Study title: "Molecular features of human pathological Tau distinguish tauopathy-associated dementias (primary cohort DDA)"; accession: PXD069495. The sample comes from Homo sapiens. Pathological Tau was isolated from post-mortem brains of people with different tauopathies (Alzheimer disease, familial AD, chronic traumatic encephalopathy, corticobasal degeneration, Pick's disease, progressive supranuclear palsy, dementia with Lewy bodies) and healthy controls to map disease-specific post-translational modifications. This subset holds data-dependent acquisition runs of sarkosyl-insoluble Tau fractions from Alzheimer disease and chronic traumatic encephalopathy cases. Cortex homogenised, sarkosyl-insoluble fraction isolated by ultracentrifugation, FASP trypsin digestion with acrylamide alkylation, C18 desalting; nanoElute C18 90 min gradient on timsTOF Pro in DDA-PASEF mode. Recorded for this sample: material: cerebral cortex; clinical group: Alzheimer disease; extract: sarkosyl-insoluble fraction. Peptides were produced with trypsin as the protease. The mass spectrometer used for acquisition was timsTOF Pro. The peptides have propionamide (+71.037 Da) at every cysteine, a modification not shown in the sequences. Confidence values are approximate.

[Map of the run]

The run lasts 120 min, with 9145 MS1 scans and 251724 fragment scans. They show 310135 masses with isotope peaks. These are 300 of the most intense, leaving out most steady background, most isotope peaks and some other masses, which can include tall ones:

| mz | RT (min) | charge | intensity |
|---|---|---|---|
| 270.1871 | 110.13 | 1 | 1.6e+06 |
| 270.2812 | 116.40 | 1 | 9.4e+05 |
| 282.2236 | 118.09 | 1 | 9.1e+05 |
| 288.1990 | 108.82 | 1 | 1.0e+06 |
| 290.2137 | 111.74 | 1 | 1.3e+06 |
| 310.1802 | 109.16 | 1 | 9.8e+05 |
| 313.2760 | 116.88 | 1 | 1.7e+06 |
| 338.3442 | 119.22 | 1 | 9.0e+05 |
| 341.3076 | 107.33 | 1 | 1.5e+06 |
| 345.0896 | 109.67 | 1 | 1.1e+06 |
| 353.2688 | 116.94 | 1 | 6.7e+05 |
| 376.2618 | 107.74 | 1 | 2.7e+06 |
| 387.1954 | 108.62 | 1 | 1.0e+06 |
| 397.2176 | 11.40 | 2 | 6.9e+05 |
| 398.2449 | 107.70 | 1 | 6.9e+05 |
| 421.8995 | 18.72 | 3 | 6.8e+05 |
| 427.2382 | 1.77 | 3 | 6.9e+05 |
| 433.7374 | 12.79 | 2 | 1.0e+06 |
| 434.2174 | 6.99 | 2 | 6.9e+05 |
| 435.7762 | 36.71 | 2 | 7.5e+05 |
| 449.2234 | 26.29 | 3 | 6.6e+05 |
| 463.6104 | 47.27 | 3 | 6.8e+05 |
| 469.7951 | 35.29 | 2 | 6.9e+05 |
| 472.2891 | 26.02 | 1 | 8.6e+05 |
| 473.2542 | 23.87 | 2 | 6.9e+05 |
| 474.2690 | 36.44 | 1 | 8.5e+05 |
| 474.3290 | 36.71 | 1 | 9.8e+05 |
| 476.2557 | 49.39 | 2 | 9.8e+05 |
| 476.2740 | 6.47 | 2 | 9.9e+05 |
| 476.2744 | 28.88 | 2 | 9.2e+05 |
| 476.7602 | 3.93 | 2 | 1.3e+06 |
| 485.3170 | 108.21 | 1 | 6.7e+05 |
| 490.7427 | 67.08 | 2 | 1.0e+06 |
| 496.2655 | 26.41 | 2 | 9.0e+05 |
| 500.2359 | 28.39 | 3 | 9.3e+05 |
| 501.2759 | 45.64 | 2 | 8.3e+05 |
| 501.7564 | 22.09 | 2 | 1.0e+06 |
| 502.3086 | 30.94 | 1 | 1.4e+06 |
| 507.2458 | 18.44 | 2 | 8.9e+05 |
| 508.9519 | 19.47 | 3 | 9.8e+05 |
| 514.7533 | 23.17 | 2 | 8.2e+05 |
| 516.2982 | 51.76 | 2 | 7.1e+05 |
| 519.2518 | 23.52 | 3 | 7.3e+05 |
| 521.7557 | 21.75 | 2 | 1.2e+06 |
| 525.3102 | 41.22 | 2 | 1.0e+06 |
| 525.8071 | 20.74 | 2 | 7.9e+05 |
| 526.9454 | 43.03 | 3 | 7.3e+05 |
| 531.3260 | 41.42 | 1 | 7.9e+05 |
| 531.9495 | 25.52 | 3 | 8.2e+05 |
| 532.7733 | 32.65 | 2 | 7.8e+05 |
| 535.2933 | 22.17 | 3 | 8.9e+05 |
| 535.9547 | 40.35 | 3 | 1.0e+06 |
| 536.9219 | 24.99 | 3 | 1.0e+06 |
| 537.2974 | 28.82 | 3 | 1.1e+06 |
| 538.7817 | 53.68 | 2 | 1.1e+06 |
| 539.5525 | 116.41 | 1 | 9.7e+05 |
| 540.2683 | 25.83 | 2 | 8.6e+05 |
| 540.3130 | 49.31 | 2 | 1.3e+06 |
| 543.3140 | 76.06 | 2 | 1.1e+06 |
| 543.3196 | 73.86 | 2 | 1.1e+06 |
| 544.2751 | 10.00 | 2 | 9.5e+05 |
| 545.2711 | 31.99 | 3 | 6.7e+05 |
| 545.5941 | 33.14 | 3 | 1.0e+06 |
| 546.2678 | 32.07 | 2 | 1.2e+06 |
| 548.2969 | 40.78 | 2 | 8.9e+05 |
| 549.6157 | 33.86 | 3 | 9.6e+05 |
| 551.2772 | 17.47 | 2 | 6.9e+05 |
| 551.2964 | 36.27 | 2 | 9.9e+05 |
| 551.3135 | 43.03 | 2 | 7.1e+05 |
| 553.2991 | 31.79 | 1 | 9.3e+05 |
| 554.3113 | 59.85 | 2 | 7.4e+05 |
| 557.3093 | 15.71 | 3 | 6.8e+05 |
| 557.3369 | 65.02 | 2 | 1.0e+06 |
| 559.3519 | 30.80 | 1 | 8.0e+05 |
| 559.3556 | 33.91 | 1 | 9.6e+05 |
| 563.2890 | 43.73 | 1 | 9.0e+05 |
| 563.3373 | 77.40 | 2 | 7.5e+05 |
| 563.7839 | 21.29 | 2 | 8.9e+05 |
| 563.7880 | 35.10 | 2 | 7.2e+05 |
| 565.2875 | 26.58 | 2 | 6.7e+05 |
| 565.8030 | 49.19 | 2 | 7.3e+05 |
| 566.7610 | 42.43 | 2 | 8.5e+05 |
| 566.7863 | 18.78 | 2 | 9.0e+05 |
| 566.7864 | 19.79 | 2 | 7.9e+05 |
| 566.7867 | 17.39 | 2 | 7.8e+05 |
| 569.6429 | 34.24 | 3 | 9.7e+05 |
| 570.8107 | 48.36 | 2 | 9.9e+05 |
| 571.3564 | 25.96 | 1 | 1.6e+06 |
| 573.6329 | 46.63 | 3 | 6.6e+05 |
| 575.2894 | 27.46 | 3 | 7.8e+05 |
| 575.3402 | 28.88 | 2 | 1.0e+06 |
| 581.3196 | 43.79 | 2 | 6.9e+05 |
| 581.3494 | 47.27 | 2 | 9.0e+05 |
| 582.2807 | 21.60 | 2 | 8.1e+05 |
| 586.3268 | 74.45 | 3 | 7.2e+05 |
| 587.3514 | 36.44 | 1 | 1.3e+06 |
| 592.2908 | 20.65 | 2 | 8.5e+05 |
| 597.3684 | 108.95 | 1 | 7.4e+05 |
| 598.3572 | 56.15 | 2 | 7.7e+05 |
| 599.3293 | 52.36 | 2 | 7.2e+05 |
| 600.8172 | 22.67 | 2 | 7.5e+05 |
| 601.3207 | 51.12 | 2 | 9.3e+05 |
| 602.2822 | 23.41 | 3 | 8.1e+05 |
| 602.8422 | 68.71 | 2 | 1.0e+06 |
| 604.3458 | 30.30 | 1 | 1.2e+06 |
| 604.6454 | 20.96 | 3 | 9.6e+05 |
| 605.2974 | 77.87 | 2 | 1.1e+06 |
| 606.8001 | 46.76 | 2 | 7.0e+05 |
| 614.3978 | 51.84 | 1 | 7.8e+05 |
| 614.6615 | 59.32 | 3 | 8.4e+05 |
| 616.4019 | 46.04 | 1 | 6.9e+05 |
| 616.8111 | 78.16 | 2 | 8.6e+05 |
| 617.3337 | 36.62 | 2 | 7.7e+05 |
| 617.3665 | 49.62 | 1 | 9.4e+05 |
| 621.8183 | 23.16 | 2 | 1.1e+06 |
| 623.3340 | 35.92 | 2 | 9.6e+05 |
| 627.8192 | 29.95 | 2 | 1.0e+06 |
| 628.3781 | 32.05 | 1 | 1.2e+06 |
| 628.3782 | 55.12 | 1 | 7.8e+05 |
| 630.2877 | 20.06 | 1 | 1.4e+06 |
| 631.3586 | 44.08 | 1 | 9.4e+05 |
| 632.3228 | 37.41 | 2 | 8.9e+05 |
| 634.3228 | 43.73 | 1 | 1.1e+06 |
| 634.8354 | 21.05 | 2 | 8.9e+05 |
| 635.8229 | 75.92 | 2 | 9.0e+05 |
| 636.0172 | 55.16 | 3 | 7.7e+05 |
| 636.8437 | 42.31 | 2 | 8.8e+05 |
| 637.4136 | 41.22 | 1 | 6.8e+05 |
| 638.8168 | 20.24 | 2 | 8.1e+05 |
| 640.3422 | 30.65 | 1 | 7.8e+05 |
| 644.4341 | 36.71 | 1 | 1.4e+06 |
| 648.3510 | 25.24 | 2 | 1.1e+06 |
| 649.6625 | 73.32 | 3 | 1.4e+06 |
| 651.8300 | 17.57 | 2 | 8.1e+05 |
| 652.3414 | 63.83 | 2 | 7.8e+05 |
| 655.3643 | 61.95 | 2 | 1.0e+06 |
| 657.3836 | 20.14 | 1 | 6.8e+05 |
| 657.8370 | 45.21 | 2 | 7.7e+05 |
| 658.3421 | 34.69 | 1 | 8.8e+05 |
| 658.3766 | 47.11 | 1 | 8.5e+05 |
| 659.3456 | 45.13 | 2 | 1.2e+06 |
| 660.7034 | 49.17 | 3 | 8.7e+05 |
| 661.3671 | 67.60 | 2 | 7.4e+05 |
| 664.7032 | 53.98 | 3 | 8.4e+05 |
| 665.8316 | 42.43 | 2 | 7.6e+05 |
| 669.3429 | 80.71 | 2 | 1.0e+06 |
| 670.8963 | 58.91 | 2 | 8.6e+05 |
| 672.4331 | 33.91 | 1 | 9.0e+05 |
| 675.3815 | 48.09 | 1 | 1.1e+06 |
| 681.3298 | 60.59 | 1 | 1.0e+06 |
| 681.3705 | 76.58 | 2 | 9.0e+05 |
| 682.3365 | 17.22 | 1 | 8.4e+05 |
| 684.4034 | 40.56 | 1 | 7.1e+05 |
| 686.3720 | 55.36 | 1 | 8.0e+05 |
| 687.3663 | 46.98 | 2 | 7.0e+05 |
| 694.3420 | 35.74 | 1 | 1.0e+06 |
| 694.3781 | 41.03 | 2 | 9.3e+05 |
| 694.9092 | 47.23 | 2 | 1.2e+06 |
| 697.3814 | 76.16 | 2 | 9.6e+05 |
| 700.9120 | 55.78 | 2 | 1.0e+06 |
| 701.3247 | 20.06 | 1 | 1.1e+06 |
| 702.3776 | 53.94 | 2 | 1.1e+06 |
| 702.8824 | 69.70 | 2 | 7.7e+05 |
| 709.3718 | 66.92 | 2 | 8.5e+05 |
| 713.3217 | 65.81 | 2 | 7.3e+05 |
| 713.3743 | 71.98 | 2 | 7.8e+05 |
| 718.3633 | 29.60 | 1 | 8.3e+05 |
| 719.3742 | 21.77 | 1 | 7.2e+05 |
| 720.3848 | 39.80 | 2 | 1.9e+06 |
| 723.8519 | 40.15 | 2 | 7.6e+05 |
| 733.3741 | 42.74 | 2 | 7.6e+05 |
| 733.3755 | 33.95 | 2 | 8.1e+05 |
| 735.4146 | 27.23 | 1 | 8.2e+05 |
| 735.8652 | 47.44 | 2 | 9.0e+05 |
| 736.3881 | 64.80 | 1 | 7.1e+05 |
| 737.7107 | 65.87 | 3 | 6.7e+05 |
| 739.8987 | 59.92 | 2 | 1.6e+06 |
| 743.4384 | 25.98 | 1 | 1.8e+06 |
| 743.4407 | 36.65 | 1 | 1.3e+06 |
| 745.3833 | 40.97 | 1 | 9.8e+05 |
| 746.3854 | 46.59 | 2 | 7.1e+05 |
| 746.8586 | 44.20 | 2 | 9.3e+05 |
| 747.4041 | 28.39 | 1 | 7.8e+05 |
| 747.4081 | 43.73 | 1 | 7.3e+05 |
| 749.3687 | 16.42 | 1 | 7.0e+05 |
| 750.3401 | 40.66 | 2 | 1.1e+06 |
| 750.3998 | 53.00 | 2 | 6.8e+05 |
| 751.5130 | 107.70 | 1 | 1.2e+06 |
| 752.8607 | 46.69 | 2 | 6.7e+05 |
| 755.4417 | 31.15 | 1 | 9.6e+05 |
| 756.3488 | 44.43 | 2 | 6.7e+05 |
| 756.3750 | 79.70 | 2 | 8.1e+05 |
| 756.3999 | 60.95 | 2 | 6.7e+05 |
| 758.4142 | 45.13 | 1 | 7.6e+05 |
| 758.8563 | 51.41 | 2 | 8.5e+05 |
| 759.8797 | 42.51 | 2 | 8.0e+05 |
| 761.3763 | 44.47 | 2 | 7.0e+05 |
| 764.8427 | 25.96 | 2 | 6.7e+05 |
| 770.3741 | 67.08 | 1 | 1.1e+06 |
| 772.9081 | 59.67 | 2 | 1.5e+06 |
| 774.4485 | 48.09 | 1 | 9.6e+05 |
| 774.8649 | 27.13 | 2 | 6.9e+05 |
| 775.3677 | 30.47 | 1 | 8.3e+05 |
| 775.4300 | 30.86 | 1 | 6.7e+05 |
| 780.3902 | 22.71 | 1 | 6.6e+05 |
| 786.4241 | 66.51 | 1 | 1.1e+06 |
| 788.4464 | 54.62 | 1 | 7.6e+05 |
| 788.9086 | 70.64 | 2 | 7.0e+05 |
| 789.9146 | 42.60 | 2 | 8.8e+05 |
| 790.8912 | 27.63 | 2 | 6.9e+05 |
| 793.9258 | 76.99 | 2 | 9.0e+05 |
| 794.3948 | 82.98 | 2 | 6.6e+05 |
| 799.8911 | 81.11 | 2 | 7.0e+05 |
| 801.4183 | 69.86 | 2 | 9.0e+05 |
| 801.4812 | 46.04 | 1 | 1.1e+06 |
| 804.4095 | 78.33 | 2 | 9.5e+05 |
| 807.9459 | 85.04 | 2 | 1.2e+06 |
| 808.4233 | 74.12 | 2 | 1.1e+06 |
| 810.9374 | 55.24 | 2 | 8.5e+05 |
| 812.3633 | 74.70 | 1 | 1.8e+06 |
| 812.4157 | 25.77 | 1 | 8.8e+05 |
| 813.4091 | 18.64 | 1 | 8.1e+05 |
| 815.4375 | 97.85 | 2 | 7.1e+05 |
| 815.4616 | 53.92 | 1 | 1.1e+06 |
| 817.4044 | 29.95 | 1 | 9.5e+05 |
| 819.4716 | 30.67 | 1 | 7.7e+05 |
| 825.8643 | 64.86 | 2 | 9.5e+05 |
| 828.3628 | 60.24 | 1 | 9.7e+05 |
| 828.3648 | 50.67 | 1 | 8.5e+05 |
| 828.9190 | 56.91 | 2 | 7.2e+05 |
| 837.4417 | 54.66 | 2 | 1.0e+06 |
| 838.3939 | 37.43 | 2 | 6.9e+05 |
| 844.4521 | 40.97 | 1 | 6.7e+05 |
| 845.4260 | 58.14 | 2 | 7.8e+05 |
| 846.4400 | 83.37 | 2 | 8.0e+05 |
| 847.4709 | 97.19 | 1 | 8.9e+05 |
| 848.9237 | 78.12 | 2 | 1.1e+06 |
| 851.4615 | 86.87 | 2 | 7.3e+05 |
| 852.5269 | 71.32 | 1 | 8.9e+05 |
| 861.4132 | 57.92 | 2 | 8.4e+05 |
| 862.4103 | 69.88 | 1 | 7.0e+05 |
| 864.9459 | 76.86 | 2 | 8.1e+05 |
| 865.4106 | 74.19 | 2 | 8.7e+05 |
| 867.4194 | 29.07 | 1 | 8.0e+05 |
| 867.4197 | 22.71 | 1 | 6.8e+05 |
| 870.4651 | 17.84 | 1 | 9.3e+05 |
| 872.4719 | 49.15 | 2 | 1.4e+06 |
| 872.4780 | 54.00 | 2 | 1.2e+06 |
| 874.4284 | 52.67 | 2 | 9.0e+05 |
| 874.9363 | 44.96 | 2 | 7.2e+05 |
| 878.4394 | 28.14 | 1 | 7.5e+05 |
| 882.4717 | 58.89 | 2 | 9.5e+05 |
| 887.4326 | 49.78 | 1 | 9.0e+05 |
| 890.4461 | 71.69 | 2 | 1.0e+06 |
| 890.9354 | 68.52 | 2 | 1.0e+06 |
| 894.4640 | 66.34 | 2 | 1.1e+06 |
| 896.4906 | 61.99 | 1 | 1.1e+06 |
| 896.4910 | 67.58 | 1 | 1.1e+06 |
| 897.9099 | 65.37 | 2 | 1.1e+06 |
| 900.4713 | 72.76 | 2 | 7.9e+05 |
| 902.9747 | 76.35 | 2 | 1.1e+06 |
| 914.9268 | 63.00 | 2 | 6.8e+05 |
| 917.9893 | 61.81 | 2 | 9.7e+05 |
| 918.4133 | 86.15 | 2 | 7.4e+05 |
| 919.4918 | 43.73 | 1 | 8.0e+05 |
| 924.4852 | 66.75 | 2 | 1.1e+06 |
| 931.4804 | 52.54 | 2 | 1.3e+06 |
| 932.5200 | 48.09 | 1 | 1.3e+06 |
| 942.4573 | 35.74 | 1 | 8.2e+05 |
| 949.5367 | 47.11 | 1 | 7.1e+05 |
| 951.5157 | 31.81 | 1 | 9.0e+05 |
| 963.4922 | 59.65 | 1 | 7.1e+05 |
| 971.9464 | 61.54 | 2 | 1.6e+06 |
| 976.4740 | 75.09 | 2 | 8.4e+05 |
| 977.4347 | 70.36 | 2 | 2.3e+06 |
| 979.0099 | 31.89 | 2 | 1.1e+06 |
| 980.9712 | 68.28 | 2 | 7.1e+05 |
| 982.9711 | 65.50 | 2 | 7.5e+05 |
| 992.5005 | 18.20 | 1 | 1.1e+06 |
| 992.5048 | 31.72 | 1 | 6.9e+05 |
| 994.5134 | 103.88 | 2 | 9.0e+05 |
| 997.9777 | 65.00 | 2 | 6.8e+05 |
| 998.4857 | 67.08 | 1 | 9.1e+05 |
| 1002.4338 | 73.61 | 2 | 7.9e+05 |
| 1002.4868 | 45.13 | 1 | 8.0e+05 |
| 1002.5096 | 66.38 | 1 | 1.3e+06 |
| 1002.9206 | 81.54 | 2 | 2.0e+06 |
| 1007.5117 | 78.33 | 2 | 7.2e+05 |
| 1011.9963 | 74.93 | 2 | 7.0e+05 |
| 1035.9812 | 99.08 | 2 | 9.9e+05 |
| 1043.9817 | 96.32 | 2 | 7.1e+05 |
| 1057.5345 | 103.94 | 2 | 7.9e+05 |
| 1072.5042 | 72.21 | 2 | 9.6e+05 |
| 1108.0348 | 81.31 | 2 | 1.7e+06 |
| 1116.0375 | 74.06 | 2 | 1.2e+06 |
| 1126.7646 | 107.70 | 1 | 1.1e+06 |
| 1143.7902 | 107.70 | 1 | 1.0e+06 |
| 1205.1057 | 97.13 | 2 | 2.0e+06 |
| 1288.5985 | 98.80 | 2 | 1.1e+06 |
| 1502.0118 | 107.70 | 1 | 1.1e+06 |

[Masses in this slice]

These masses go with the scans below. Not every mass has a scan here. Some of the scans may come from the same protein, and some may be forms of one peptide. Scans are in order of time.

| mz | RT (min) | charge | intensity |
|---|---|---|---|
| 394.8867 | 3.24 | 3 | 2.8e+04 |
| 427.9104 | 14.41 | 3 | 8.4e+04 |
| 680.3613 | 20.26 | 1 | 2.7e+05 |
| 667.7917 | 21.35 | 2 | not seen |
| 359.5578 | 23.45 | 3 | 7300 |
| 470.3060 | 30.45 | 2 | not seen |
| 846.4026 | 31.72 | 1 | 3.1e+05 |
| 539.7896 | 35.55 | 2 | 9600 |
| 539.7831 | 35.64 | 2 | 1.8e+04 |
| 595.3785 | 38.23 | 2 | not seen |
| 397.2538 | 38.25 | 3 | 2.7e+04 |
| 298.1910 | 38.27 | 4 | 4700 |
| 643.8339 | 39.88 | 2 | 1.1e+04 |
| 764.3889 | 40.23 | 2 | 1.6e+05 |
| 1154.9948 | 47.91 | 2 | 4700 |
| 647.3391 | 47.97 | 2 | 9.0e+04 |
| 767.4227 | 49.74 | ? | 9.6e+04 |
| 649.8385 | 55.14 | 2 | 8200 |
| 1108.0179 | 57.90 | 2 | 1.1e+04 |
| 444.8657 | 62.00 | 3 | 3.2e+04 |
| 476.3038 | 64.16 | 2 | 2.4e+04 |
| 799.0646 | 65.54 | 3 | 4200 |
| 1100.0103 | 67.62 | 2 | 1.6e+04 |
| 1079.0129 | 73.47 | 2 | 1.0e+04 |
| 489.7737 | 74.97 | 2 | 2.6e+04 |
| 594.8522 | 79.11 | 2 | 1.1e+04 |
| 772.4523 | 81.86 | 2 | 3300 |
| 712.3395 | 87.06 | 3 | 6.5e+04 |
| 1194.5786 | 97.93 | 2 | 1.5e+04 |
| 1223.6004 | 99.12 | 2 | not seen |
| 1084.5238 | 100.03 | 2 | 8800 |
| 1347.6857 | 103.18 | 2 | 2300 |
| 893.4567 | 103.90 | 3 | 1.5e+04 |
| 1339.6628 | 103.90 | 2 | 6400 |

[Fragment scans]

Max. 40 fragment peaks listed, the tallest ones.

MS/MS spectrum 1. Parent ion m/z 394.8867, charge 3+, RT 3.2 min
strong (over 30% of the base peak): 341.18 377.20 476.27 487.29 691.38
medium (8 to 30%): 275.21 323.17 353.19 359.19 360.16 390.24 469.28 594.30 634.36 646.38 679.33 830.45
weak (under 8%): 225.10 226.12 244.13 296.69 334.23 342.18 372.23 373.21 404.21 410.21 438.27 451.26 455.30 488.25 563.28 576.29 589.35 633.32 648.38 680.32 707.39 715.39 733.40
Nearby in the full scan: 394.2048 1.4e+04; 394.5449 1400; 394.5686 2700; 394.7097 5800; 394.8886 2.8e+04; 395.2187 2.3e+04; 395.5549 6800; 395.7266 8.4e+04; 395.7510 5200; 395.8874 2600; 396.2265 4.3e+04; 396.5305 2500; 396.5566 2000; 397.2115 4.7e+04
Matches:
1) SHKPSGLVMAR, 99%
Source protein: Dual specificity mitogen-activated protein kinase kinase 1 (MAP2K1, Q02750)
Peak labels: 377.20 y3 +MAR, 476.27 y4 +V, 589.35 y5 +L, 646.38 y6 +G, 733.40 y7 +S, 830.45 y8 +P, 225.10 b2 +SH, 353.19 b3 +K, 594.30 b6 +PSG, 707.39 b7 +L, 360.16 y3-NH3, 715.39 y7-H2O, 576.29 b6-H2O

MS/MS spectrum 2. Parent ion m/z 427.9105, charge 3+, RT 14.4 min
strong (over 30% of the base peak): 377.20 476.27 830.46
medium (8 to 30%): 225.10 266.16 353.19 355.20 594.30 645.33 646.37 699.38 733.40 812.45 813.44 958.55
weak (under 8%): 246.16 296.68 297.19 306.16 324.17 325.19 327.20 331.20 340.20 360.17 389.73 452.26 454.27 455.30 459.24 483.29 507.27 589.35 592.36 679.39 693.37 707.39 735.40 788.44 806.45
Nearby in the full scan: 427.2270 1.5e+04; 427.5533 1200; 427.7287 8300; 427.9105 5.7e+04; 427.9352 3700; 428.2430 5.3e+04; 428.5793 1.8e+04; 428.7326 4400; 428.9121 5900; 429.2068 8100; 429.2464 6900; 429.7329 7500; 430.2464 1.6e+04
Compared with scan 1, the neutral mass is about 99.07 Da heavier. Shared peaks include scan 1's y3, y4, y5, y6, y7 and y8. Shifted by that mass: that scan's b2 to 324.17 (b3 here), b3 to 452.26 (b4 here), b6 to 693.37 (b7 here), b7 to 806.45 (b8 here).
Matches:
1) VSHKPSGLVMAR, 99%
Source protein: Dual specificity mitogen-activated protein kinase kinase 1 (MAP2K1, Q02750)
Peak labels: 246.16 y2 +AR, 377.20 y3 +M, 476.27 y4 +V, 589.35 y5 +L, 646.37 y6 +G, 733.40 y7 +S, 830.46 y8 +P, 958.55 y9 +K, 324.17 b3 +VSH, 452.26 b4 +K, 693.37 b7 +PSG, 806.45 b8 +L, 360.17 y3-NH3, 459.24 y4-NH3, 812.45 y8-H2O, 813.44 y8-NH3, 306.16 b3-H2O, 788.44 b8-H2O, 225.10 int SH, 266.16 int HK, 353.19 int SHK, 355.20 int PSGL

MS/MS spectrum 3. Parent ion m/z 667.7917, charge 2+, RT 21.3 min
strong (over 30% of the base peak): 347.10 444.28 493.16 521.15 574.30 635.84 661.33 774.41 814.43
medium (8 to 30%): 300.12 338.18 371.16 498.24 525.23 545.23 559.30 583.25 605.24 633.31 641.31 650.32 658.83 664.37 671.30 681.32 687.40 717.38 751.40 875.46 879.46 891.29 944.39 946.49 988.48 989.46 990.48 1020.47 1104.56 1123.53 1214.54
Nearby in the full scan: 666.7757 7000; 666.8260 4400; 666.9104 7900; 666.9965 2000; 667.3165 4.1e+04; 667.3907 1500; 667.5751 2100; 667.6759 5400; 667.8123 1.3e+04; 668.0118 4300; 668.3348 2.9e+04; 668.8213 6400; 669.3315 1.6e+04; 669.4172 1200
Matches:
1) CGDCPSADPTVK, 90%
Source protein: Elongator complex protein 1 (ELP1, O95163)
Peak labels: 444.28 y4, 559.30 y5 +D, 717.38 y7 +SA, 814.43 y8 +P, 988.48 y9 +C, 347.10 b3 +CGD, 521.15 b4 +C, 891.29 b8, 371.16 int PSAD

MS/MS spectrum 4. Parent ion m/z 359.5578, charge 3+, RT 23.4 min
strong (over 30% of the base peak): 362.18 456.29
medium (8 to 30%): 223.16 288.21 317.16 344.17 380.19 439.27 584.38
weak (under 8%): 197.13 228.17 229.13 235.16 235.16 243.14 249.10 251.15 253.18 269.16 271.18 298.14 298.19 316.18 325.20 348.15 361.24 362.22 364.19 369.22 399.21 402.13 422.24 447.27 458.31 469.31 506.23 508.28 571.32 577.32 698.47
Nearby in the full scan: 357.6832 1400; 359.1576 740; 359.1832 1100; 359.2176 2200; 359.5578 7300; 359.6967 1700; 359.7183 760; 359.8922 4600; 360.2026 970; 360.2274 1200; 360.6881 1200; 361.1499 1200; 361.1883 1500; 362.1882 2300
Matches:
1) HLEIKPAIR, 98%
Source protein: Dual specificity mitogen-activated protein kinase kinase 1 (MAP2K1, Q02750) (or a close relative)
Peak labels: 288.21 y2 +IR, 456.29 y4 +PA, 584.38 y5 +K, 251.15 b2 +HL, 380.19 b3 +E, 271.18 y2-NH3, 439.27 y4-NH3, 362.18 b3-H2O, 223.16 a2, 243.14 int LE

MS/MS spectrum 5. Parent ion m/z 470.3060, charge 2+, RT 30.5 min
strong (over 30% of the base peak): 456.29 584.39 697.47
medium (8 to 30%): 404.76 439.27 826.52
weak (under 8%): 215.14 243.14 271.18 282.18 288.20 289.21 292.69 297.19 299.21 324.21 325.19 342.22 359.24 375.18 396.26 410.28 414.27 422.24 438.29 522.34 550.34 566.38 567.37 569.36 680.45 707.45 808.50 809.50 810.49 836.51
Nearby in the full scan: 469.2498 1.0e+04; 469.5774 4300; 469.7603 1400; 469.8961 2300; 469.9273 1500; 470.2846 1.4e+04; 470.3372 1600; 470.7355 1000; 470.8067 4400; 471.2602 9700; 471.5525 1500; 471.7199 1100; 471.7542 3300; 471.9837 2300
Compared with scan 4, this peptide measures about 137.05 Da lighter. The peaks in common include scan 4's y2, y4 and y5. Shifted by that mass: that scan's b3 to 243.14 (b2 here).
Matches:
1) LEIKPAIR, 99%
Source protein: Dual specificity mitogen-activated protein kinase kinase 1 (MAP2K1, Q02750) (or a close relative)
Peak labels: 288.20 y2 +IR, 359.24 y3 +A, 456.29 y4 +P, 584.39 y5 +K, 292.69 y5 2+, 697.47 y6 +I, 826.52 y7 +E, 243.14 b2 +LE, 271.18 y2-NH3, 342.22 y3-NH3, 438.29 y4-H2O, 439.27 y4-NH3, 567.37 y5-NH3, 680.45 y6-NH3, 808.50 y7-H2O, 404.76 y7-H2O 2+, 282.18 b5-H2O 2+, 215.14 a2, 297.19 int KPA, 410.28 int IKPA

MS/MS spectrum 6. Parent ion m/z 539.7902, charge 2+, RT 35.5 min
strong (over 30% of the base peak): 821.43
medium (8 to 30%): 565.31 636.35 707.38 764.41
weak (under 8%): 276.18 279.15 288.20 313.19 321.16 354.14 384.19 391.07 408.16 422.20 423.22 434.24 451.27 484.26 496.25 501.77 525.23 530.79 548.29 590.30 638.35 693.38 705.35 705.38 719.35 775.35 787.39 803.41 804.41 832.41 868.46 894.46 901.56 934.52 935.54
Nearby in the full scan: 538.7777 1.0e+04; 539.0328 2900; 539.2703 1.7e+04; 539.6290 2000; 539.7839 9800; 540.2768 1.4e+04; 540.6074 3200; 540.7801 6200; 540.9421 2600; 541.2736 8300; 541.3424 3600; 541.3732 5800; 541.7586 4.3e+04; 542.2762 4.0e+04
Matches:
1) SGIGGAANLYR, 99%
Source protein: Brefeldin A-inhibited guanine nucleotide-exchange protein 3 (ARFGEF3, Q5TH69)
Peak labels: 451.27 y3 +LYR, 565.31 y4 +N, 636.35 y5 +A, 707.38 y6 +A, 764.41 y7 +G, 821.43 y8 +G, 934.52 y9 +I, 321.16 y2-NH3, 434.24 y3-NH3, 548.29 y4-NH3, 804.41 y8-NH3, 496.25 b7-H2O

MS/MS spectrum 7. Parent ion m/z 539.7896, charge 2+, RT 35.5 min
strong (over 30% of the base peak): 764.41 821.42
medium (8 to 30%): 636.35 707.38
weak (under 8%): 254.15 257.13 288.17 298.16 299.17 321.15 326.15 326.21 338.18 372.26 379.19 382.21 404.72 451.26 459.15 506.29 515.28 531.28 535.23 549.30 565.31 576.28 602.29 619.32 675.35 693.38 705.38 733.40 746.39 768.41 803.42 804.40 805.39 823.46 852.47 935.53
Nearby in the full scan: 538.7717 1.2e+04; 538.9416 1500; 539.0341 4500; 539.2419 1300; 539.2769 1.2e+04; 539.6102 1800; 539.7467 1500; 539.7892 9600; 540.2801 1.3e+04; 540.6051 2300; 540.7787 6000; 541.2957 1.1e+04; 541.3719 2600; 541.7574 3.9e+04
The same precursor as scan 6 and at about the same time. Recurring here: that scan's y3, y4, y5, y6, y7 and y8.
Matches:
1) SGIGGAANLYR, 99%
Source protein: Brefeldin A-inhibited guanine nucleotide-exchange protein 3 (ARFGEF3, Q5TH69)
Peak labels: 338.18 y2 +YR, 451.26 y3 +L, 565.31 y4 +N, 636.35 y5 +A, 707.38 y6 +A, 764.41 y7 +G, 821.42 y8 +G, 321.15 y2-NH3, 619.32 y5-NH3, 804.40 y8-NH3, 257.13 int AAN, 299.17 int ANL

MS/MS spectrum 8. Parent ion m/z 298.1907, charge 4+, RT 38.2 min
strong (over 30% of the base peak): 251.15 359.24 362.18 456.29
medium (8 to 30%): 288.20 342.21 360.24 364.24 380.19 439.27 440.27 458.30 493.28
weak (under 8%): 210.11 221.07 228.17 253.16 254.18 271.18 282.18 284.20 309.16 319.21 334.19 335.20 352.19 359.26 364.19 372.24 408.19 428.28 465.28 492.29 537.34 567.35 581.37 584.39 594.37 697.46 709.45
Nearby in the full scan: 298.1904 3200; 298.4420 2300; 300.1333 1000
Compared with scan 4, this peptide measures about 113.08 Da heavier. Recurring here: scan 4's y2, y4 and y5. Shifted by that mass: scan 4's b2 to 364.24 (b3 here), b3 to 493.28 (b4 here).
Matches:
1) IHLEIKPAIR, 99%
Source protein: Dual specificity mitogen-activated protein kinase kinase 1 (MAP2K1, Q02750) (or a close relative)
Peak labels: 288.20 y2 +IR, 359.24 y3 +A, 456.29 y4 +P, 584.39 y5 +K, 697.46 y6 +I, 251.15 b2 +IH, 364.24 b3 +L, 493.28 b4 +E, 271.18 y2-NH3, 342.21 y3-NH3, 439.27 y4-NH3, 567.35 y5-NH3, 465.28 a4, 282.18 int PAI, 362.18 int HLE-H2O, 380.19 int HLE

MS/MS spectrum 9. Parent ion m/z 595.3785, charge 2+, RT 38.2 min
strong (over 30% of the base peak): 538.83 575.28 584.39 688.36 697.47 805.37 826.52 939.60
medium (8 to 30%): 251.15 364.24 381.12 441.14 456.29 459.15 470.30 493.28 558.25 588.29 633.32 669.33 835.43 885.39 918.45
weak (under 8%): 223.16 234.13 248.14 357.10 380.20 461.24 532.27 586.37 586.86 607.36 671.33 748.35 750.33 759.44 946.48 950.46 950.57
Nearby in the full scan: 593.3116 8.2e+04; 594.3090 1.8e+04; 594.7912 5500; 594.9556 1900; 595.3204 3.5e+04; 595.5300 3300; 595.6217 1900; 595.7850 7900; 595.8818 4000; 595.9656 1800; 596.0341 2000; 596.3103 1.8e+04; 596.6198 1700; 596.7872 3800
Same neutral mass as scan 8, at another charge and at about the same time. Recurring here: that scan's b2, b3, b4, y4, y5 and y6.
Matches:
1) IHLEIKPAIR, 99%
Source protein: Dual specificity mitogen-activated protein kinase kinase 1 (MAP2K1, Q02750) (or a close relative)
Peak labels: 456.29 y4, 584.39 y5 +K, 697.47 y6 +I, 826.52 y7 +E, 939.60 y8 +L, 470.30 y8 2+, 538.83 y9 2+ +H, 251.15 b2 +IH, 364.24 b3 +L, 493.28 b4 +E, 223.16 a2, 586.37 precursor-H2O 2+, 586.86 precursor-NH3 2+, 380.20 int HLE

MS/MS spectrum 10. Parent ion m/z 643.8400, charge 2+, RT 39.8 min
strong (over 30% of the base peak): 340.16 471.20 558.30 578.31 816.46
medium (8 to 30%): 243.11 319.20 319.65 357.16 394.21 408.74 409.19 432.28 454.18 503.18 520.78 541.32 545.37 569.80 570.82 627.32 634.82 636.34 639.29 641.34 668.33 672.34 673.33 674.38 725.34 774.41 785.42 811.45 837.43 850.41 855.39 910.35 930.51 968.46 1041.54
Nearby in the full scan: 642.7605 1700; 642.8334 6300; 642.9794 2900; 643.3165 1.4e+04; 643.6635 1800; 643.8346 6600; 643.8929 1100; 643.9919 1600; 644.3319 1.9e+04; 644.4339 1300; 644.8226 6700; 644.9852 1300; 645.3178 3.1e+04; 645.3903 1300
Matches:
1) MPQNPCIIATK, 99%
Source protein: Histone-binding protein RBBP4 (RBBP4, Q09028)
Peak labels: 319.20 y3 +ATK, 432.28 y4 +I, 545.37 y5 +I, 816.46 y7 +PC, 408.74 y7 2+, 930.51 y8 +N, 578.31 y10 2+ +PQ, 357.16 b3 +MPQ, 471.20 b4 +N, 855.39 b7 +PCI, 968.46 b8 +I, 1041.54 y9-NH3, 520.78 y9-H2O 2+, 569.80 y10-NH3 2+, 454.18 b4-NH3, 634.82 precursor-H2O 2+, 340.16 int PQN

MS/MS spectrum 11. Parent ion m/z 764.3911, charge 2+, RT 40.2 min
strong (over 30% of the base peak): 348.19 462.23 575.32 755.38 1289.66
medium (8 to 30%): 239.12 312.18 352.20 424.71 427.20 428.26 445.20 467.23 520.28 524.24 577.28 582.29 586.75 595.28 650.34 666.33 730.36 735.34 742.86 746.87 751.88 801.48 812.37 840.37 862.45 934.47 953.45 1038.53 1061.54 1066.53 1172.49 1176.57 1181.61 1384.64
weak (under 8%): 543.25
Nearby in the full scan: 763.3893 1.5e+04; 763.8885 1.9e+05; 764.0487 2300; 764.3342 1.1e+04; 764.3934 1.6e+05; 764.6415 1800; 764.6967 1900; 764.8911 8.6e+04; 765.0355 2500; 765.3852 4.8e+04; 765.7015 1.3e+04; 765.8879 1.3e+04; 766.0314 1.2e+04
Matches:
1) HTLDGAACLLNSNK, 99%
Source protein: MOB-like protein phocein (MOB4, Q9Y3A3)
Peak labels: 348.19 y3 +SNK, 462.23 y4 +N, 575.32 y5 +L, 862.45 y7 +CL, 1061.54 y10 +GAA, 1176.57 y11 +D, 1289.66 y12 +L, 239.12 b2 +HT, 352.20 b3 +L, 467.23 b4 +D, 524.24 b5 +G, 595.28 b6 +A, 666.33 b7 +A, 840.37 b8 +C, 953.45 b9 +L, 1066.53 b10 +L, 445.20 y4-NH3, 577.28 b6-H2O, 1038.53 a10, 755.38 precursor-H2O 2+

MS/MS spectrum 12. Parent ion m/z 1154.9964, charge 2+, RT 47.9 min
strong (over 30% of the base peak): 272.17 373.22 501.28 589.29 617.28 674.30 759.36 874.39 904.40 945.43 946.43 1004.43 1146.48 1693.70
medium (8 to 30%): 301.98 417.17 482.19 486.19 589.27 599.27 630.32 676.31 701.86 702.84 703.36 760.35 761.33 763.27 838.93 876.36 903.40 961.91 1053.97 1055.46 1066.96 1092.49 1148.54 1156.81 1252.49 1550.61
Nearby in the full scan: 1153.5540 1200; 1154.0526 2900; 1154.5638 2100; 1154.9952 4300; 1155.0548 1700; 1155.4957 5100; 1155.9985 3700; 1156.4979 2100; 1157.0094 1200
Matches:
1) SDVSDIGSDNCSLADEEQTPR, 99%
Source protein: Brefeldin A-inhibited guanine nucleotide-exchange protein 3 (ARFGEF3, Q5TH69)
Peak labels: 272.17 y2 +PR, 373.22 y3 +T, 501.28 y4 +Q, 630.32 y5 +E, 759.36 y6 +E, 874.39 y7 +D, 945.43 y8 +A, 903.40 y16 2+, 1004.43 y18 2+ +SD, 1053.97 y19 2+ +V, 617.28 b6, 674.30 b7 +G, 761.33 b8 +S, 876.36 b9 +D, 1550.61 b15, 486.19 b5-H2O, 599.27 b6-H2O, 589.29 a6, 1146.48 precursor-NH3 2+, 946.43 y8 isotope

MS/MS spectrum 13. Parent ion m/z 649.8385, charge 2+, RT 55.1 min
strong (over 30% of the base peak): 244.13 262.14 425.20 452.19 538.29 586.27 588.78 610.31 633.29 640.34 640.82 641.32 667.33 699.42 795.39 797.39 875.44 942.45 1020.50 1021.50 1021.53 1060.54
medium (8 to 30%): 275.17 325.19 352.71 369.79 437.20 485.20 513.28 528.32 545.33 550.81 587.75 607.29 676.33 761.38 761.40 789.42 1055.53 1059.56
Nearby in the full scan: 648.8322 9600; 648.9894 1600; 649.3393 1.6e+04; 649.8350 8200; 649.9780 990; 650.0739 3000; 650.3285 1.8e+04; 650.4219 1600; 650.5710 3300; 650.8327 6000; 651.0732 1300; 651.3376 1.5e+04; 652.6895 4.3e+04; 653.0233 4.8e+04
Matches:
1) KDIFQEIYDK, 99%
Source protein: Isocitrate dehydrogenase [NADP] cytoplasmic (IDH1, O75874)
Peak labels: 262.14 y2 +DK, 425.20 y3 +Y, 538.29 y4 +I, 667.33 y5 +E, 795.39 y6 +Q, 942.45 y7 +F, 1055.53 y8 +I, 244.13 b2 +KD, 761.38 b6, 1020.50 b8-NH3, 640.82 precursor-H2O 2+, 641.32 precursor-NH3 2+

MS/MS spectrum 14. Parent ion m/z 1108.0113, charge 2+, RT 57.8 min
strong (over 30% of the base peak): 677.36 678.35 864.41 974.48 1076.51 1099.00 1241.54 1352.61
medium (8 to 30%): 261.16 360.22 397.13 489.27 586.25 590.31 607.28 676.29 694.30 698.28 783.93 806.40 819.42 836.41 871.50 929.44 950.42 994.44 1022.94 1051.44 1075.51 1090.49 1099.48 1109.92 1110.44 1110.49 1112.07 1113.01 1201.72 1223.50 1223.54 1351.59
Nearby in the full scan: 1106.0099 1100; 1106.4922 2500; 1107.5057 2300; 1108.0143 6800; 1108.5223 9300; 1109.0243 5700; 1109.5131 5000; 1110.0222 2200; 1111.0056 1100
Matches:
1) GLFSSDSGIEM[Oxidation]TPAESTEVNK, 99%
Source protein: Reticulon-1 (RTN1, Q16799)
Peak labels: 261.16 y2 +NK, 360.22 y3 +V, 489.27 y4 +E, 590.31 y5 +T, 677.36 y6 +S, 806.40 y7 +E, 974.48 y9 +PA, 1075.51 y10 +T, 1351.59 y12 +EM[Oxidation], 1022.94 y19 2+, 607.28 b6, 694.30 b7 +S, 864.41 b9 +GI, 1241.54 b12 +EM[Oxidation]T, 676.29 b7-H2O, 1223.54 b12-H2O, 836.41 a9, 1099.00 precursor-H2O 2+, 1099.48 precursor-NH3 2+, 1076.51 y10 isotope

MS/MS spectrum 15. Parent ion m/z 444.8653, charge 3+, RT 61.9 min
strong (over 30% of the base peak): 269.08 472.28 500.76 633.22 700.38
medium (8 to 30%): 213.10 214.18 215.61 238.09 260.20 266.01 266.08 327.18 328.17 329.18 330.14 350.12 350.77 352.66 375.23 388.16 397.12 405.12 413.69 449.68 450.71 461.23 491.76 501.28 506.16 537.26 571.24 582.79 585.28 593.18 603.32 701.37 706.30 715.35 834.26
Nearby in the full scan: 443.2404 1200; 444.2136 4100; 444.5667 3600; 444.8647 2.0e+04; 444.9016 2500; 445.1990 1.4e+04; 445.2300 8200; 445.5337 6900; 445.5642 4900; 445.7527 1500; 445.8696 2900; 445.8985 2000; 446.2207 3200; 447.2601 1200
Matches: unidentified

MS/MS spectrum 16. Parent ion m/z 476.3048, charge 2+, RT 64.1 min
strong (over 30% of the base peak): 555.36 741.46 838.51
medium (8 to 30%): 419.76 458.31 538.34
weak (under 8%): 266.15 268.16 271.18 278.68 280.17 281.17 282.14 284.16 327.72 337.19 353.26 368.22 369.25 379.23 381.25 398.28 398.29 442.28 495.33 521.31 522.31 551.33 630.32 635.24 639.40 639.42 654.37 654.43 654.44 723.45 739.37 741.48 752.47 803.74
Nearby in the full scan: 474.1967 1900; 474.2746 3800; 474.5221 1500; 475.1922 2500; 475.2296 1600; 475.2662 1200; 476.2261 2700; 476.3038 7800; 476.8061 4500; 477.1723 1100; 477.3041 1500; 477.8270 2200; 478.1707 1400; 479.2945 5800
Matches:
1) LPSVPGLLR, 99%
Source protein: Amine oxidase [flavin-containing] B (MAOB, P27338)
Peak labels: 458.31 y4, 555.36 y5 +P, 654.43 y6 +V, 327.72 y6 2+, 741.46 y7 +S, 838.51 y8 +P, 419.76 y8 2+, 551.33 b6, 271.18 y2-NH3, 538.34 y5-NH3, 723.45 y7-H2O, 280.17 b3-H2O, 379.23 b4-H2O, 266.15 int PSV-H2O, 268.16 int PGL, 284.16 int PSV

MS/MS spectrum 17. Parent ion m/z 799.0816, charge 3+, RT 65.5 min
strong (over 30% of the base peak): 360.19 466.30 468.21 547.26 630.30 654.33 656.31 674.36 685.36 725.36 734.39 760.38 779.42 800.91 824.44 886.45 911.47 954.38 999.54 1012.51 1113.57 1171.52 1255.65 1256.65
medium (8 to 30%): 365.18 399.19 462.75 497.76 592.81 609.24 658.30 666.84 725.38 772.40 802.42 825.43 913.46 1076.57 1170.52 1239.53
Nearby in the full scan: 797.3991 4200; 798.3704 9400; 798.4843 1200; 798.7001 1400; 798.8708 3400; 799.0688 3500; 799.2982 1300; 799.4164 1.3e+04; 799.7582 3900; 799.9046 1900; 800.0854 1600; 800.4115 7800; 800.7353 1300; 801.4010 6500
Matches:
1) DKVLTAEELNAAQTSVAYGCIK, 99%
Source protein: Arginine--tRNA ligase, cytoplasmic (RARS1, P54136)
Peak labels: 654.33 y5, 725.36 y6 +A, 824.44 y7 +V, 911.47 y8 +S, 1012.51 y9 +T, 1076.57 y20 2+, 886.45 b8, 999.54 b9 +L, 1113.57 b10 +N, 592.81 b11 2+ +A, 1255.65 b12 +A, 497.76 y9-H2O 2+, 1256.65 b12 isotope

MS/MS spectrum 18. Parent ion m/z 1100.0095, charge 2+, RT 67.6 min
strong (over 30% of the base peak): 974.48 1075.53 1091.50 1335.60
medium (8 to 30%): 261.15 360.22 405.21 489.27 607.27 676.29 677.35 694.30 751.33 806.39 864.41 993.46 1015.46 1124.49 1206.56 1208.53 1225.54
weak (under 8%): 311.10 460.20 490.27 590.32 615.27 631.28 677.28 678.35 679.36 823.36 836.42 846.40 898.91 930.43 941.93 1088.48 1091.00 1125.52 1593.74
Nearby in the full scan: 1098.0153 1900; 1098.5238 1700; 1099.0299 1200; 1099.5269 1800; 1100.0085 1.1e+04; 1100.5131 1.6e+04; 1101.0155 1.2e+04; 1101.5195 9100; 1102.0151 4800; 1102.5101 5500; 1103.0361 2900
Compared with scan 14, this peptide measures about 16.00 Da lighter. Recurring here: that scan's y2, y3, y4, y5, y6, y7, y9 and y10. Shifted by that mass: scan 14's b12 to 1225.54, y12 to 1335.60.
Matches:
1) GLFSSDSGIEMTPAESTEVNK, 99%
Source protein: Reticulon-1 (RTN1, Q16799)
Peak labels: 261.15 y2 +NK, 360.22 y3 +V, 489.27 y4 +E, 590.32 y5 +T, 677.35 y6 +S, 806.39 y7 +E, 974.48 y9 +PA, 1075.53 y10 +T, 1206.56 y11 +M, 1335.60 y12 +E, 405.21 b4, 607.27 b6 +SD, 694.30 b7 +S, 751.33 b8 +G, 864.41 b9 +I, 993.46 b10 +E, 1124.49 b11 +M, 1225.54 b12 +T, 676.29 b7-H2O, 846.40 b9-H2O, 836.42 a9, 1091.00 precursor-H2O 2+, 1091.50 precursor-NH3 2+

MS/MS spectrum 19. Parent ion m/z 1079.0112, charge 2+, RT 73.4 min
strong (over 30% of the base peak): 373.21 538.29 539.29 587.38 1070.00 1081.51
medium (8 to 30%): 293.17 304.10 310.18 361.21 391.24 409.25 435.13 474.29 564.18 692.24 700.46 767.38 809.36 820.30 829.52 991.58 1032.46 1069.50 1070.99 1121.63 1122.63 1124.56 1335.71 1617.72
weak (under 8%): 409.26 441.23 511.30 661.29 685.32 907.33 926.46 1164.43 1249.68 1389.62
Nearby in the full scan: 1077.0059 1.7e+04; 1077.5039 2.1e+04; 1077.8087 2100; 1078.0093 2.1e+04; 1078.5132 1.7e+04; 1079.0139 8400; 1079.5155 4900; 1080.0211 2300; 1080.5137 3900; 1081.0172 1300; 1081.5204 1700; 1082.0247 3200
Matches:
1) CEMEQQSQEYQILLDVK selected as M+2, 99%
Source protein: Keratin, type I cytoskeletal 16 (KRT16, P08779) (or a close relative), a common contaminant
Peak labels: 361.21 y3 +DVK, 474.29 y4 +L, 587.38 y5 +L, 700.46 y6 +I, 991.58 y8 +YQ, 1335.71 y11 +SQE, 926.46 y15 2+, 304.10 b2 +CE, 435.13 b3 +M, 564.18 b4 +E, 692.24 b5 +Q, 820.30 b6 +Q, 907.33 b7 +S, 1164.43 b9 +QE, 1069.50 precursor-NH3 2+, 1070.00 precursor-NH3 2+ isotope

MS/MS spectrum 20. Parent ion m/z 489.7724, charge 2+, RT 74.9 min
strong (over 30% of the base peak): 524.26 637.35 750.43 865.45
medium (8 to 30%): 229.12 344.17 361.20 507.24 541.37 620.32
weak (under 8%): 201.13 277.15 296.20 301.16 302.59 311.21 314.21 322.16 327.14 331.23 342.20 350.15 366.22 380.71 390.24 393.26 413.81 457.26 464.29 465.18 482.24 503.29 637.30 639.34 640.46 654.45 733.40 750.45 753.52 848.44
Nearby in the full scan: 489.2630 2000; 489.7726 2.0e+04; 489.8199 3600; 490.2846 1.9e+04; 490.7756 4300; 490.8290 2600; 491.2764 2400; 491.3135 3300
Matches:
1) IDLLYWR, 99%
Source protein: Reticulon-1 (RTN1, Q16799)
Peak labels: 361.20 y2 +WR, 524.26 y3 +Y, 637.35 y4 +L, 750.43 y5 +L, 865.45 y6 +D, 229.12 b2 +ID, 342.20 b3 +L, 344.17 y2-NH3, 507.24 y3-NH3, 620.32 y4-NH3, 733.40 y5-NH3, 848.44 y6-NH3, 314.21 a3, 322.16 int YW-CO, 350.15 int YW, 390.24 int LLY

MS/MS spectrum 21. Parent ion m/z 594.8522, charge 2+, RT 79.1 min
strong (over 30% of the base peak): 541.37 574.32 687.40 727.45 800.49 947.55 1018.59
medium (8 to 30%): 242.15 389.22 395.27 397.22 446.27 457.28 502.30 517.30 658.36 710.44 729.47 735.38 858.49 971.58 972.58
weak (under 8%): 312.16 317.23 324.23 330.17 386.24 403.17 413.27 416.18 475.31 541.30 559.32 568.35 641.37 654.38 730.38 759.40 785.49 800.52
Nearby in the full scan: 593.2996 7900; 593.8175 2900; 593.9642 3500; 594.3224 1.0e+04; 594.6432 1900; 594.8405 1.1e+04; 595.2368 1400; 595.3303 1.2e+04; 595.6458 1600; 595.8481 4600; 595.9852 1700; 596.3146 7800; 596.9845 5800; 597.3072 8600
Matches:
1) GLAFILGAEGIK, 99%
Source protein: Brefeldin A-inhibited guanine nucleotide-exchange protein 3 (ARFGEF3, Q5TH69)
Peak labels: 446.27 y4, 517.30 y5 +A, 574.32 y6 +G, 687.40 y7 +L, 800.49 y8 +I, 947.55 y9 +F, 1018.59 y10 +A, 242.15 b3 +GLA, 389.22 b4 +F, 502.30 b5 +I

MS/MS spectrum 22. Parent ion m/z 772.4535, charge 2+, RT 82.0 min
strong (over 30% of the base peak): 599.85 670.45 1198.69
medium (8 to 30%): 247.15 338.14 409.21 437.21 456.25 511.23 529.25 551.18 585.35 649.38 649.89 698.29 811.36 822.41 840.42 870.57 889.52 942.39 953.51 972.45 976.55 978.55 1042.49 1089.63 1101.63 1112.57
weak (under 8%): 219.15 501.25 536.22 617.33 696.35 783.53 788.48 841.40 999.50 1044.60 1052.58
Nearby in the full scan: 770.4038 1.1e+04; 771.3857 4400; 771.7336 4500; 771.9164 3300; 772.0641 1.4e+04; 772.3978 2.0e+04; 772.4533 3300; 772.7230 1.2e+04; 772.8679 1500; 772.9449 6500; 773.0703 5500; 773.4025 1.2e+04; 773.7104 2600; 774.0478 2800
Matches:
1) VFVPGCSIPLTIVK, 99%
Source protein: Arginine--tRNA ligase, cytoplasmic (RARS1, P54136)
Peak labels: 670.45 y6, 783.53 y7 +I, 870.57 y8 +S, 1044.60 y9 +C, 1101.63 y10 +G, 1198.69 y11 +P, 599.85 y11 2+, 649.38 y12 2+ +V, 247.15 b2 +VF, 219.15 a2, 649.89 y12 2+ isotope

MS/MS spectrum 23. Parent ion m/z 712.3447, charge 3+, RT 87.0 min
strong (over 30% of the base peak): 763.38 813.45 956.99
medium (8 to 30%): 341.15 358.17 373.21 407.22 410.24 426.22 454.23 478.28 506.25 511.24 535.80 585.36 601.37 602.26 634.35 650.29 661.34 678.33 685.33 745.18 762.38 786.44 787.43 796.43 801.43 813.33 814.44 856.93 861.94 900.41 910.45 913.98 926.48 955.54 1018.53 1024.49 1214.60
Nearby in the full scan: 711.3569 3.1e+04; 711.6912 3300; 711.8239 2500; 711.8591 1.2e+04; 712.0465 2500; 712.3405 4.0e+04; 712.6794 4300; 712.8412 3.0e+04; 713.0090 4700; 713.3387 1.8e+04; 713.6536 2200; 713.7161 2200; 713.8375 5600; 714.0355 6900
Matches:
1) SHTVPYPDITNFLSVDCR, 90%
Source protein: Brefeldin A-inhibited guanine nucleotide-exchange protein 3 (ARFGEF3, Q5TH69)
Peak labels: 650.29 y5, 763.38 y6 +L, 910.45 y7 +F, 1024.49 y8 +N, 685.33 b6, 678.33 b12-NH3 2+

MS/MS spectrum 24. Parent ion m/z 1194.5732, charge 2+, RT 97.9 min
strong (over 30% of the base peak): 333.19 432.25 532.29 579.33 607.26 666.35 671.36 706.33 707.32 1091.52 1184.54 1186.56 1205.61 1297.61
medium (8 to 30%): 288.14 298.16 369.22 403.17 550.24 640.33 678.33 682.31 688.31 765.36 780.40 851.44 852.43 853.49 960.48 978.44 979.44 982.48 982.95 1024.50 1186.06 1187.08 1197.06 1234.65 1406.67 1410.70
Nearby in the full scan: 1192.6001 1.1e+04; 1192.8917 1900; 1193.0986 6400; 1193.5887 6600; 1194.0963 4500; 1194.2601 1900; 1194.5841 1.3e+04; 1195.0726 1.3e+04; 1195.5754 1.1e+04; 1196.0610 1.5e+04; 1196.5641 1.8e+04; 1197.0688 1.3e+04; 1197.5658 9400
Matches:
1) LCDFGVSGQLIDSMANSFVGTR, 99%
Source protein: Dual specificity mitogen-activated protein kinase kinase 1 (MAP2K1, Q02750) (or a close relative)
Peak labels: 333.19 y3 +GTR, 432.25 y4 +V, 579.33 y5 +F, 666.35 y6 +S, 780.40 y7 +N, 851.44 y8 +A, 982.48 y9 +M, 1184.54 y11 +DS, 1297.61 y12 +I, 1410.70 y13 +L, 288.14 b2 +LC, 403.17 b3 +D, 550.24 b4 +F, 607.26 b5 +G, 706.33 b6 +V, 978.44 b9 +SGQ, 1091.52 b10 +L, 1406.67 b13 +IDS, 688.31 b6-H2O, 678.33 a6, 1186.06 precursor-NH3 2+, 979.44 b9 isotope

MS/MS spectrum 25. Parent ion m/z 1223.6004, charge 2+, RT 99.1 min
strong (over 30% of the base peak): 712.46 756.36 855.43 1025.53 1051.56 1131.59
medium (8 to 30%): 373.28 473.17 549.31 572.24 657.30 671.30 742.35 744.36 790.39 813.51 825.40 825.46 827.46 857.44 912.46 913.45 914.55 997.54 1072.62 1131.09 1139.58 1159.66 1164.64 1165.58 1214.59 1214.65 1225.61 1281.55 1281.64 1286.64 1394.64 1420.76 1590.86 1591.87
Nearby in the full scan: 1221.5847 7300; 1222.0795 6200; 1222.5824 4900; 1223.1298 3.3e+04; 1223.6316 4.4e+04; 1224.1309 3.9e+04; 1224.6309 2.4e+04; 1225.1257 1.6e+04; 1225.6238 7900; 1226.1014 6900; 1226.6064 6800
Matches:
1) VFIM[Oxidation]DNCEELIPEYLNFIR selected as M+1, 90%
Source protein: Heat shock protein HSP 90-alpha (HSP90AA1, P07900)
Peak labels: 549.31 y4, 825.46 y6 +YL, 1051.56 y8 +PE, 1164.64 y9 +I, 855.43 y13 2+, 1281.55 b10, 1394.64 b11 +I
Likely co-fragmented peptide: ALPDMEVVGLNFSSATTPELLLK, charge 2, m/z 1223.15; its peaks: 373.28 y3, 712.46 y6, 756.36 b7, 813.51 y7, 914.55 y8, 1025.53 b10, 1072.62 y10, 1139.58 b11, 1159.66 y11, 1286.64 b12, 1420.76 y13, 1590.86 y15

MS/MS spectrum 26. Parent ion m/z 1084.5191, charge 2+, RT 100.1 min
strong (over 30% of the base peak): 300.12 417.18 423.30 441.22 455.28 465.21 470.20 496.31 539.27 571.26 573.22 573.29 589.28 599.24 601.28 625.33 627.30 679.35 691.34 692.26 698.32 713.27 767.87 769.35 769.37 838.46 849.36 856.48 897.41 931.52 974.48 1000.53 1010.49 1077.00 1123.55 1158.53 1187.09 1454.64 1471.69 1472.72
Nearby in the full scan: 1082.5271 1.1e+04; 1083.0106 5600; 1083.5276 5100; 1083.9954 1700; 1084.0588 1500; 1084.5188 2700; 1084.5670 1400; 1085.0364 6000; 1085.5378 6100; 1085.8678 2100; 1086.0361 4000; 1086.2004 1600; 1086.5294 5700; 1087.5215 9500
Matches:
1) [Glu->pyro-Glu]-EVMQEVAQLSQFDEELYK, 40%
Source protein: Serine--tRNA ligase, cytoplasmic (SARS1, P49591), if the peptide is right
Peak labels: 1158.53 y9, 470.20 b4, 599.24 b5 +E, 698.32 b6 +V, 769.35 b7 +A, 897.41 b8 +Q, 1010.49 b9 +L, 627.30 y10-H2O 2+, 691.34 y11-H2O 2+

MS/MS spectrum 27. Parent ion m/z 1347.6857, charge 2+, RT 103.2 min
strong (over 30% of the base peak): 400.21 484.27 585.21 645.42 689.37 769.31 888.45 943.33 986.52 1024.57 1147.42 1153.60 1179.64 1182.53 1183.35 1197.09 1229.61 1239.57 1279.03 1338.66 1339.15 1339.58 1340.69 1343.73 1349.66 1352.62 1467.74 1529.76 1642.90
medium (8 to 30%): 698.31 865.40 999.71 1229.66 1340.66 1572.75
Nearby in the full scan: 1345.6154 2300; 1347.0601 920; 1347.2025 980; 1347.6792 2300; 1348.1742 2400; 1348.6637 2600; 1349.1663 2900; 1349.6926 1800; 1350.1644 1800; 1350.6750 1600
Matches:
1) YCM[Oxidation]QLSQIQGLIGSVEEQLAQLR, 60%
Source protein: Keratin, type I cytoskeletal 16 (KRT16, P08779) (or a close relative), a common contaminant, if the peptide is right
Peak labels: 986.52 y8, 1229.66 y11 +GSV, 1182.53 b9, 1239.57 b10 +G, 1352.62 b11 +L, 1338.66 precursor-H2O 2+, 1339.15 precursor-NH3 2+

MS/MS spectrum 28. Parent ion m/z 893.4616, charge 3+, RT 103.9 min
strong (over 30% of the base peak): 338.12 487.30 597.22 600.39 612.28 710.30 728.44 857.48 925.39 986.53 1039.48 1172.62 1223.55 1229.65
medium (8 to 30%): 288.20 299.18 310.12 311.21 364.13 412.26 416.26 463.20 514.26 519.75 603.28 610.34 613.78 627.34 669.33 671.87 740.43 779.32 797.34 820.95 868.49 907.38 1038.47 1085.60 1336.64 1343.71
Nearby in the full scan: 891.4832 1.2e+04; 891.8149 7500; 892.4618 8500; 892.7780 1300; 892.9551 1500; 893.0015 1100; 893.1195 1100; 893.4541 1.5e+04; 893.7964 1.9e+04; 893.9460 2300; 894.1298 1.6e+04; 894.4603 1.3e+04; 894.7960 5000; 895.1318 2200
Matches:
1) YCMQLSQIQGLIGSVEEQLAQLR, 99%
Source protein: Keratin, type I cytoskeletal 16 (KRT16, P08779) (or a close relative), a common contaminant
Peak labels: 288.20 y2 +LR, 416.26 y3 +Q, 487.30 y4 +A, 600.39 y5 +L, 728.44 y6 +Q, 857.48 y7 +E, 986.53 y8 +E, 1085.60 y9 +V, 1172.62 y10 +S, 1229.65 y11 +G, 671.87 y12 2+ +I, 820.95 y15 2+ +QGL, 338.12 b2 +YC, 597.22 b4 +MQ, 710.30 b5 +L, 797.34 b6 +S, 925.39 b7 +Q, 1038.47 b8 +I, 1223.55 b10 +QG, 1336.64 b11 +L, 868.49 y16-H2O 2+, 779.32 b6-H2O, 907.38 b7-H2O, 310.12 a2, 412.26 int IQGL

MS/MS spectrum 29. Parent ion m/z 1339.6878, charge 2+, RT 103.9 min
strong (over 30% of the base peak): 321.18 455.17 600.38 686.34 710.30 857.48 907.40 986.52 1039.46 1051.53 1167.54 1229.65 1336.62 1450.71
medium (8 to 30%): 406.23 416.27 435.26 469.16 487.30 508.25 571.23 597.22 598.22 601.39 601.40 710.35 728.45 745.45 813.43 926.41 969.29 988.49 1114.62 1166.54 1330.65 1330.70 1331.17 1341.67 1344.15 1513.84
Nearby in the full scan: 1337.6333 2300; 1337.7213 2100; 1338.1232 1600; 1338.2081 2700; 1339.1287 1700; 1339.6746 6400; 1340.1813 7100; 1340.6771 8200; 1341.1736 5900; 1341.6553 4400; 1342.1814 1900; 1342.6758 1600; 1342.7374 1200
Same neutral mass as scan 28, in a different charge state and at about the same time. The peaks in common include that scan's b5, b11, y4, y5, y6, y7, y8 and y11.
Matches:
1) YCMQLSQIQGLIGSVEEQLAQLR, 99%
Source protein: Keratin, type I cytoskeletal 16 (KRT16, P08779) (or a close relative), a common contaminant
Peak labels: 487.30 y4, 600.38 y5 +L, 728.45 y6 +Q, 857.48 y7 +E, 986.52 y8 +E, 1229.65 y11 +GSV, 469.16 b3 +YCM, 597.22 b4 +Q, 710.30 b5 +L, 1166.54 b9, 1336.62 b11 +GL, 1330.70 precursor-H2O 2+, 1331.17 precursor-NH3 2+

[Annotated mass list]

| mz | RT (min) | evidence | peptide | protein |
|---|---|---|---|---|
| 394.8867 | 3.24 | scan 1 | SHKPSGLVMAR | MAP2K1 |
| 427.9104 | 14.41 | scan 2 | VSHKPSGLVMAR | MAP2K1 |
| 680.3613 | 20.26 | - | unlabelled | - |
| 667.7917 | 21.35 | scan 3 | CGDCPSADPTVK | ELP1 |
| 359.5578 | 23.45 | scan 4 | HLEIKPAIR | MAP2K1 (or a close relative) |
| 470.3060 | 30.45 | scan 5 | LEIKPAIR | MAP2K1 (or a close relative) |
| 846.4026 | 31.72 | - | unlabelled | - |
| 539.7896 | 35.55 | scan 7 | SGIGGAANLYR | ARFGEF3 |
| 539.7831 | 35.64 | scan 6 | SGIGGAANLYR | ARFGEF3 |
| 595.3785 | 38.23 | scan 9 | IHLEIKPAIR | MAP2K1 (or a close relative) |
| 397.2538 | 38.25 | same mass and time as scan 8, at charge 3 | IHLEIKPAIR | MAP2K1 (or a close relative) |
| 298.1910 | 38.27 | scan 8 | IHLEIKPAIR | MAP2K1 (or a close relative) |
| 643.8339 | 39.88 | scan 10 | MPQNPCIIATK | RBBP4 |
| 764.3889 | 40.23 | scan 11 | HTLDGAACLLNSNK | MOB4 |
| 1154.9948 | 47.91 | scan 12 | SDVSDIGSDNCSLADEEQTPR | ARFGEF3 |
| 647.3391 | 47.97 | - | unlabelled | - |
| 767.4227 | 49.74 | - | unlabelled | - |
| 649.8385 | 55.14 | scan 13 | KDIFQEIYDK | IDH1 |
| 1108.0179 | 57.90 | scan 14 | GLFSSDSGIEM[Oxidation]TPAESTEVNK | RTN1 |
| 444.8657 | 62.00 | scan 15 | unlabelled | - |
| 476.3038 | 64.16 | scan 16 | LPSVPGLLR | MAOB |
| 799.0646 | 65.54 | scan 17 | DKVLTAEELNAAQTSVAYGCIK | RARS1 |
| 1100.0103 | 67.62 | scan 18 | GLFSSDSGIEMTPAESTEVNK | RTN1 |
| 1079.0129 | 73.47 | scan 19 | CEMEQQSQEYQILLDVK selected as M+2 | KRT16 (or a close relative), a contaminant |
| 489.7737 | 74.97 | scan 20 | IDLLYWR | RTN1 |
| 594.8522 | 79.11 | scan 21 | GLAFILGAEGIK | ARFGEF3 |
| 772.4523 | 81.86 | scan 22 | VFVPGCSIPLTIVK | RARS1 |
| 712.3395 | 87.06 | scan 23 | SHTVPYPDITNFLSVDCR | ARFGEF3 |
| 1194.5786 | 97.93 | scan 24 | LCDFGVSGQLIDSMANSFVGTR | MAP2K1 (or a close relative) |
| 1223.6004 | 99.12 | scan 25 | VFIM[Oxidation]DNCEELIPEYLNFIR selected as M+1 | HSP90AA1 |
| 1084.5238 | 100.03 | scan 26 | [Glu->pyro-Glu]-EVMQEVAQLSQFDEELYK (only a guess) | SARS1, if the peptide is right |
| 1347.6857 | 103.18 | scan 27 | YCM[Oxidation]QLSQIQGLIGSVEEQLAQLR (uncertain) | KRT16 (or a close relative), a contaminant, if the peptide is right |
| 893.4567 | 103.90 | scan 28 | YCMQLSQIQGLIGSVEEQLAQLR | KRT16 (or a close relative), a contaminant |
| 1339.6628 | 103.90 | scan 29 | YCMQLSQIQGLIGSVEEQLAQLR | KRT16 (or a close relative), a contaminant |

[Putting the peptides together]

- Scans 1, 2, 4, 5, 8, 9 and 24: 6 peptides of Dual specificity mitogen-activated protein kinase kinase 1 (MAP2K1, Q02750). These scans cover residues 85-96, 99-108 and 206-227 of its 393 residues. 4 of the peptides could also come from a close relative.
- Scans 6, 7, 12, 21 and 23: 4 peptides of Brefeldin A-inhibited guanine nucleotide-exchange protein 3 (ARFGEF3, Q5TH69). These scans cover residues 566-583, 625-645, 890-901 and 1798-1808 of its 2177 residues.
- Scans 14, 18 and 20: 2 peptides of Reticulon-1 (RTN1, Q16799). These scans cover residues 160-180 and 590-596 of its 776 residues.
- Scans 17 and 22: 2 peptides of Arginine--tRNA ligase, cytoplasmic (RARS1, P54136). These scans cover residues 364-377 and 483-504 of its 660 residues.
- Scans 19, 28 and 29: 2 peptides of Keratin, type I cytoskeletal 16 (KRT16, P08779), a common contaminant. These scans cover residues 368-407 of its 473 residues. Scan 27 may belong here too.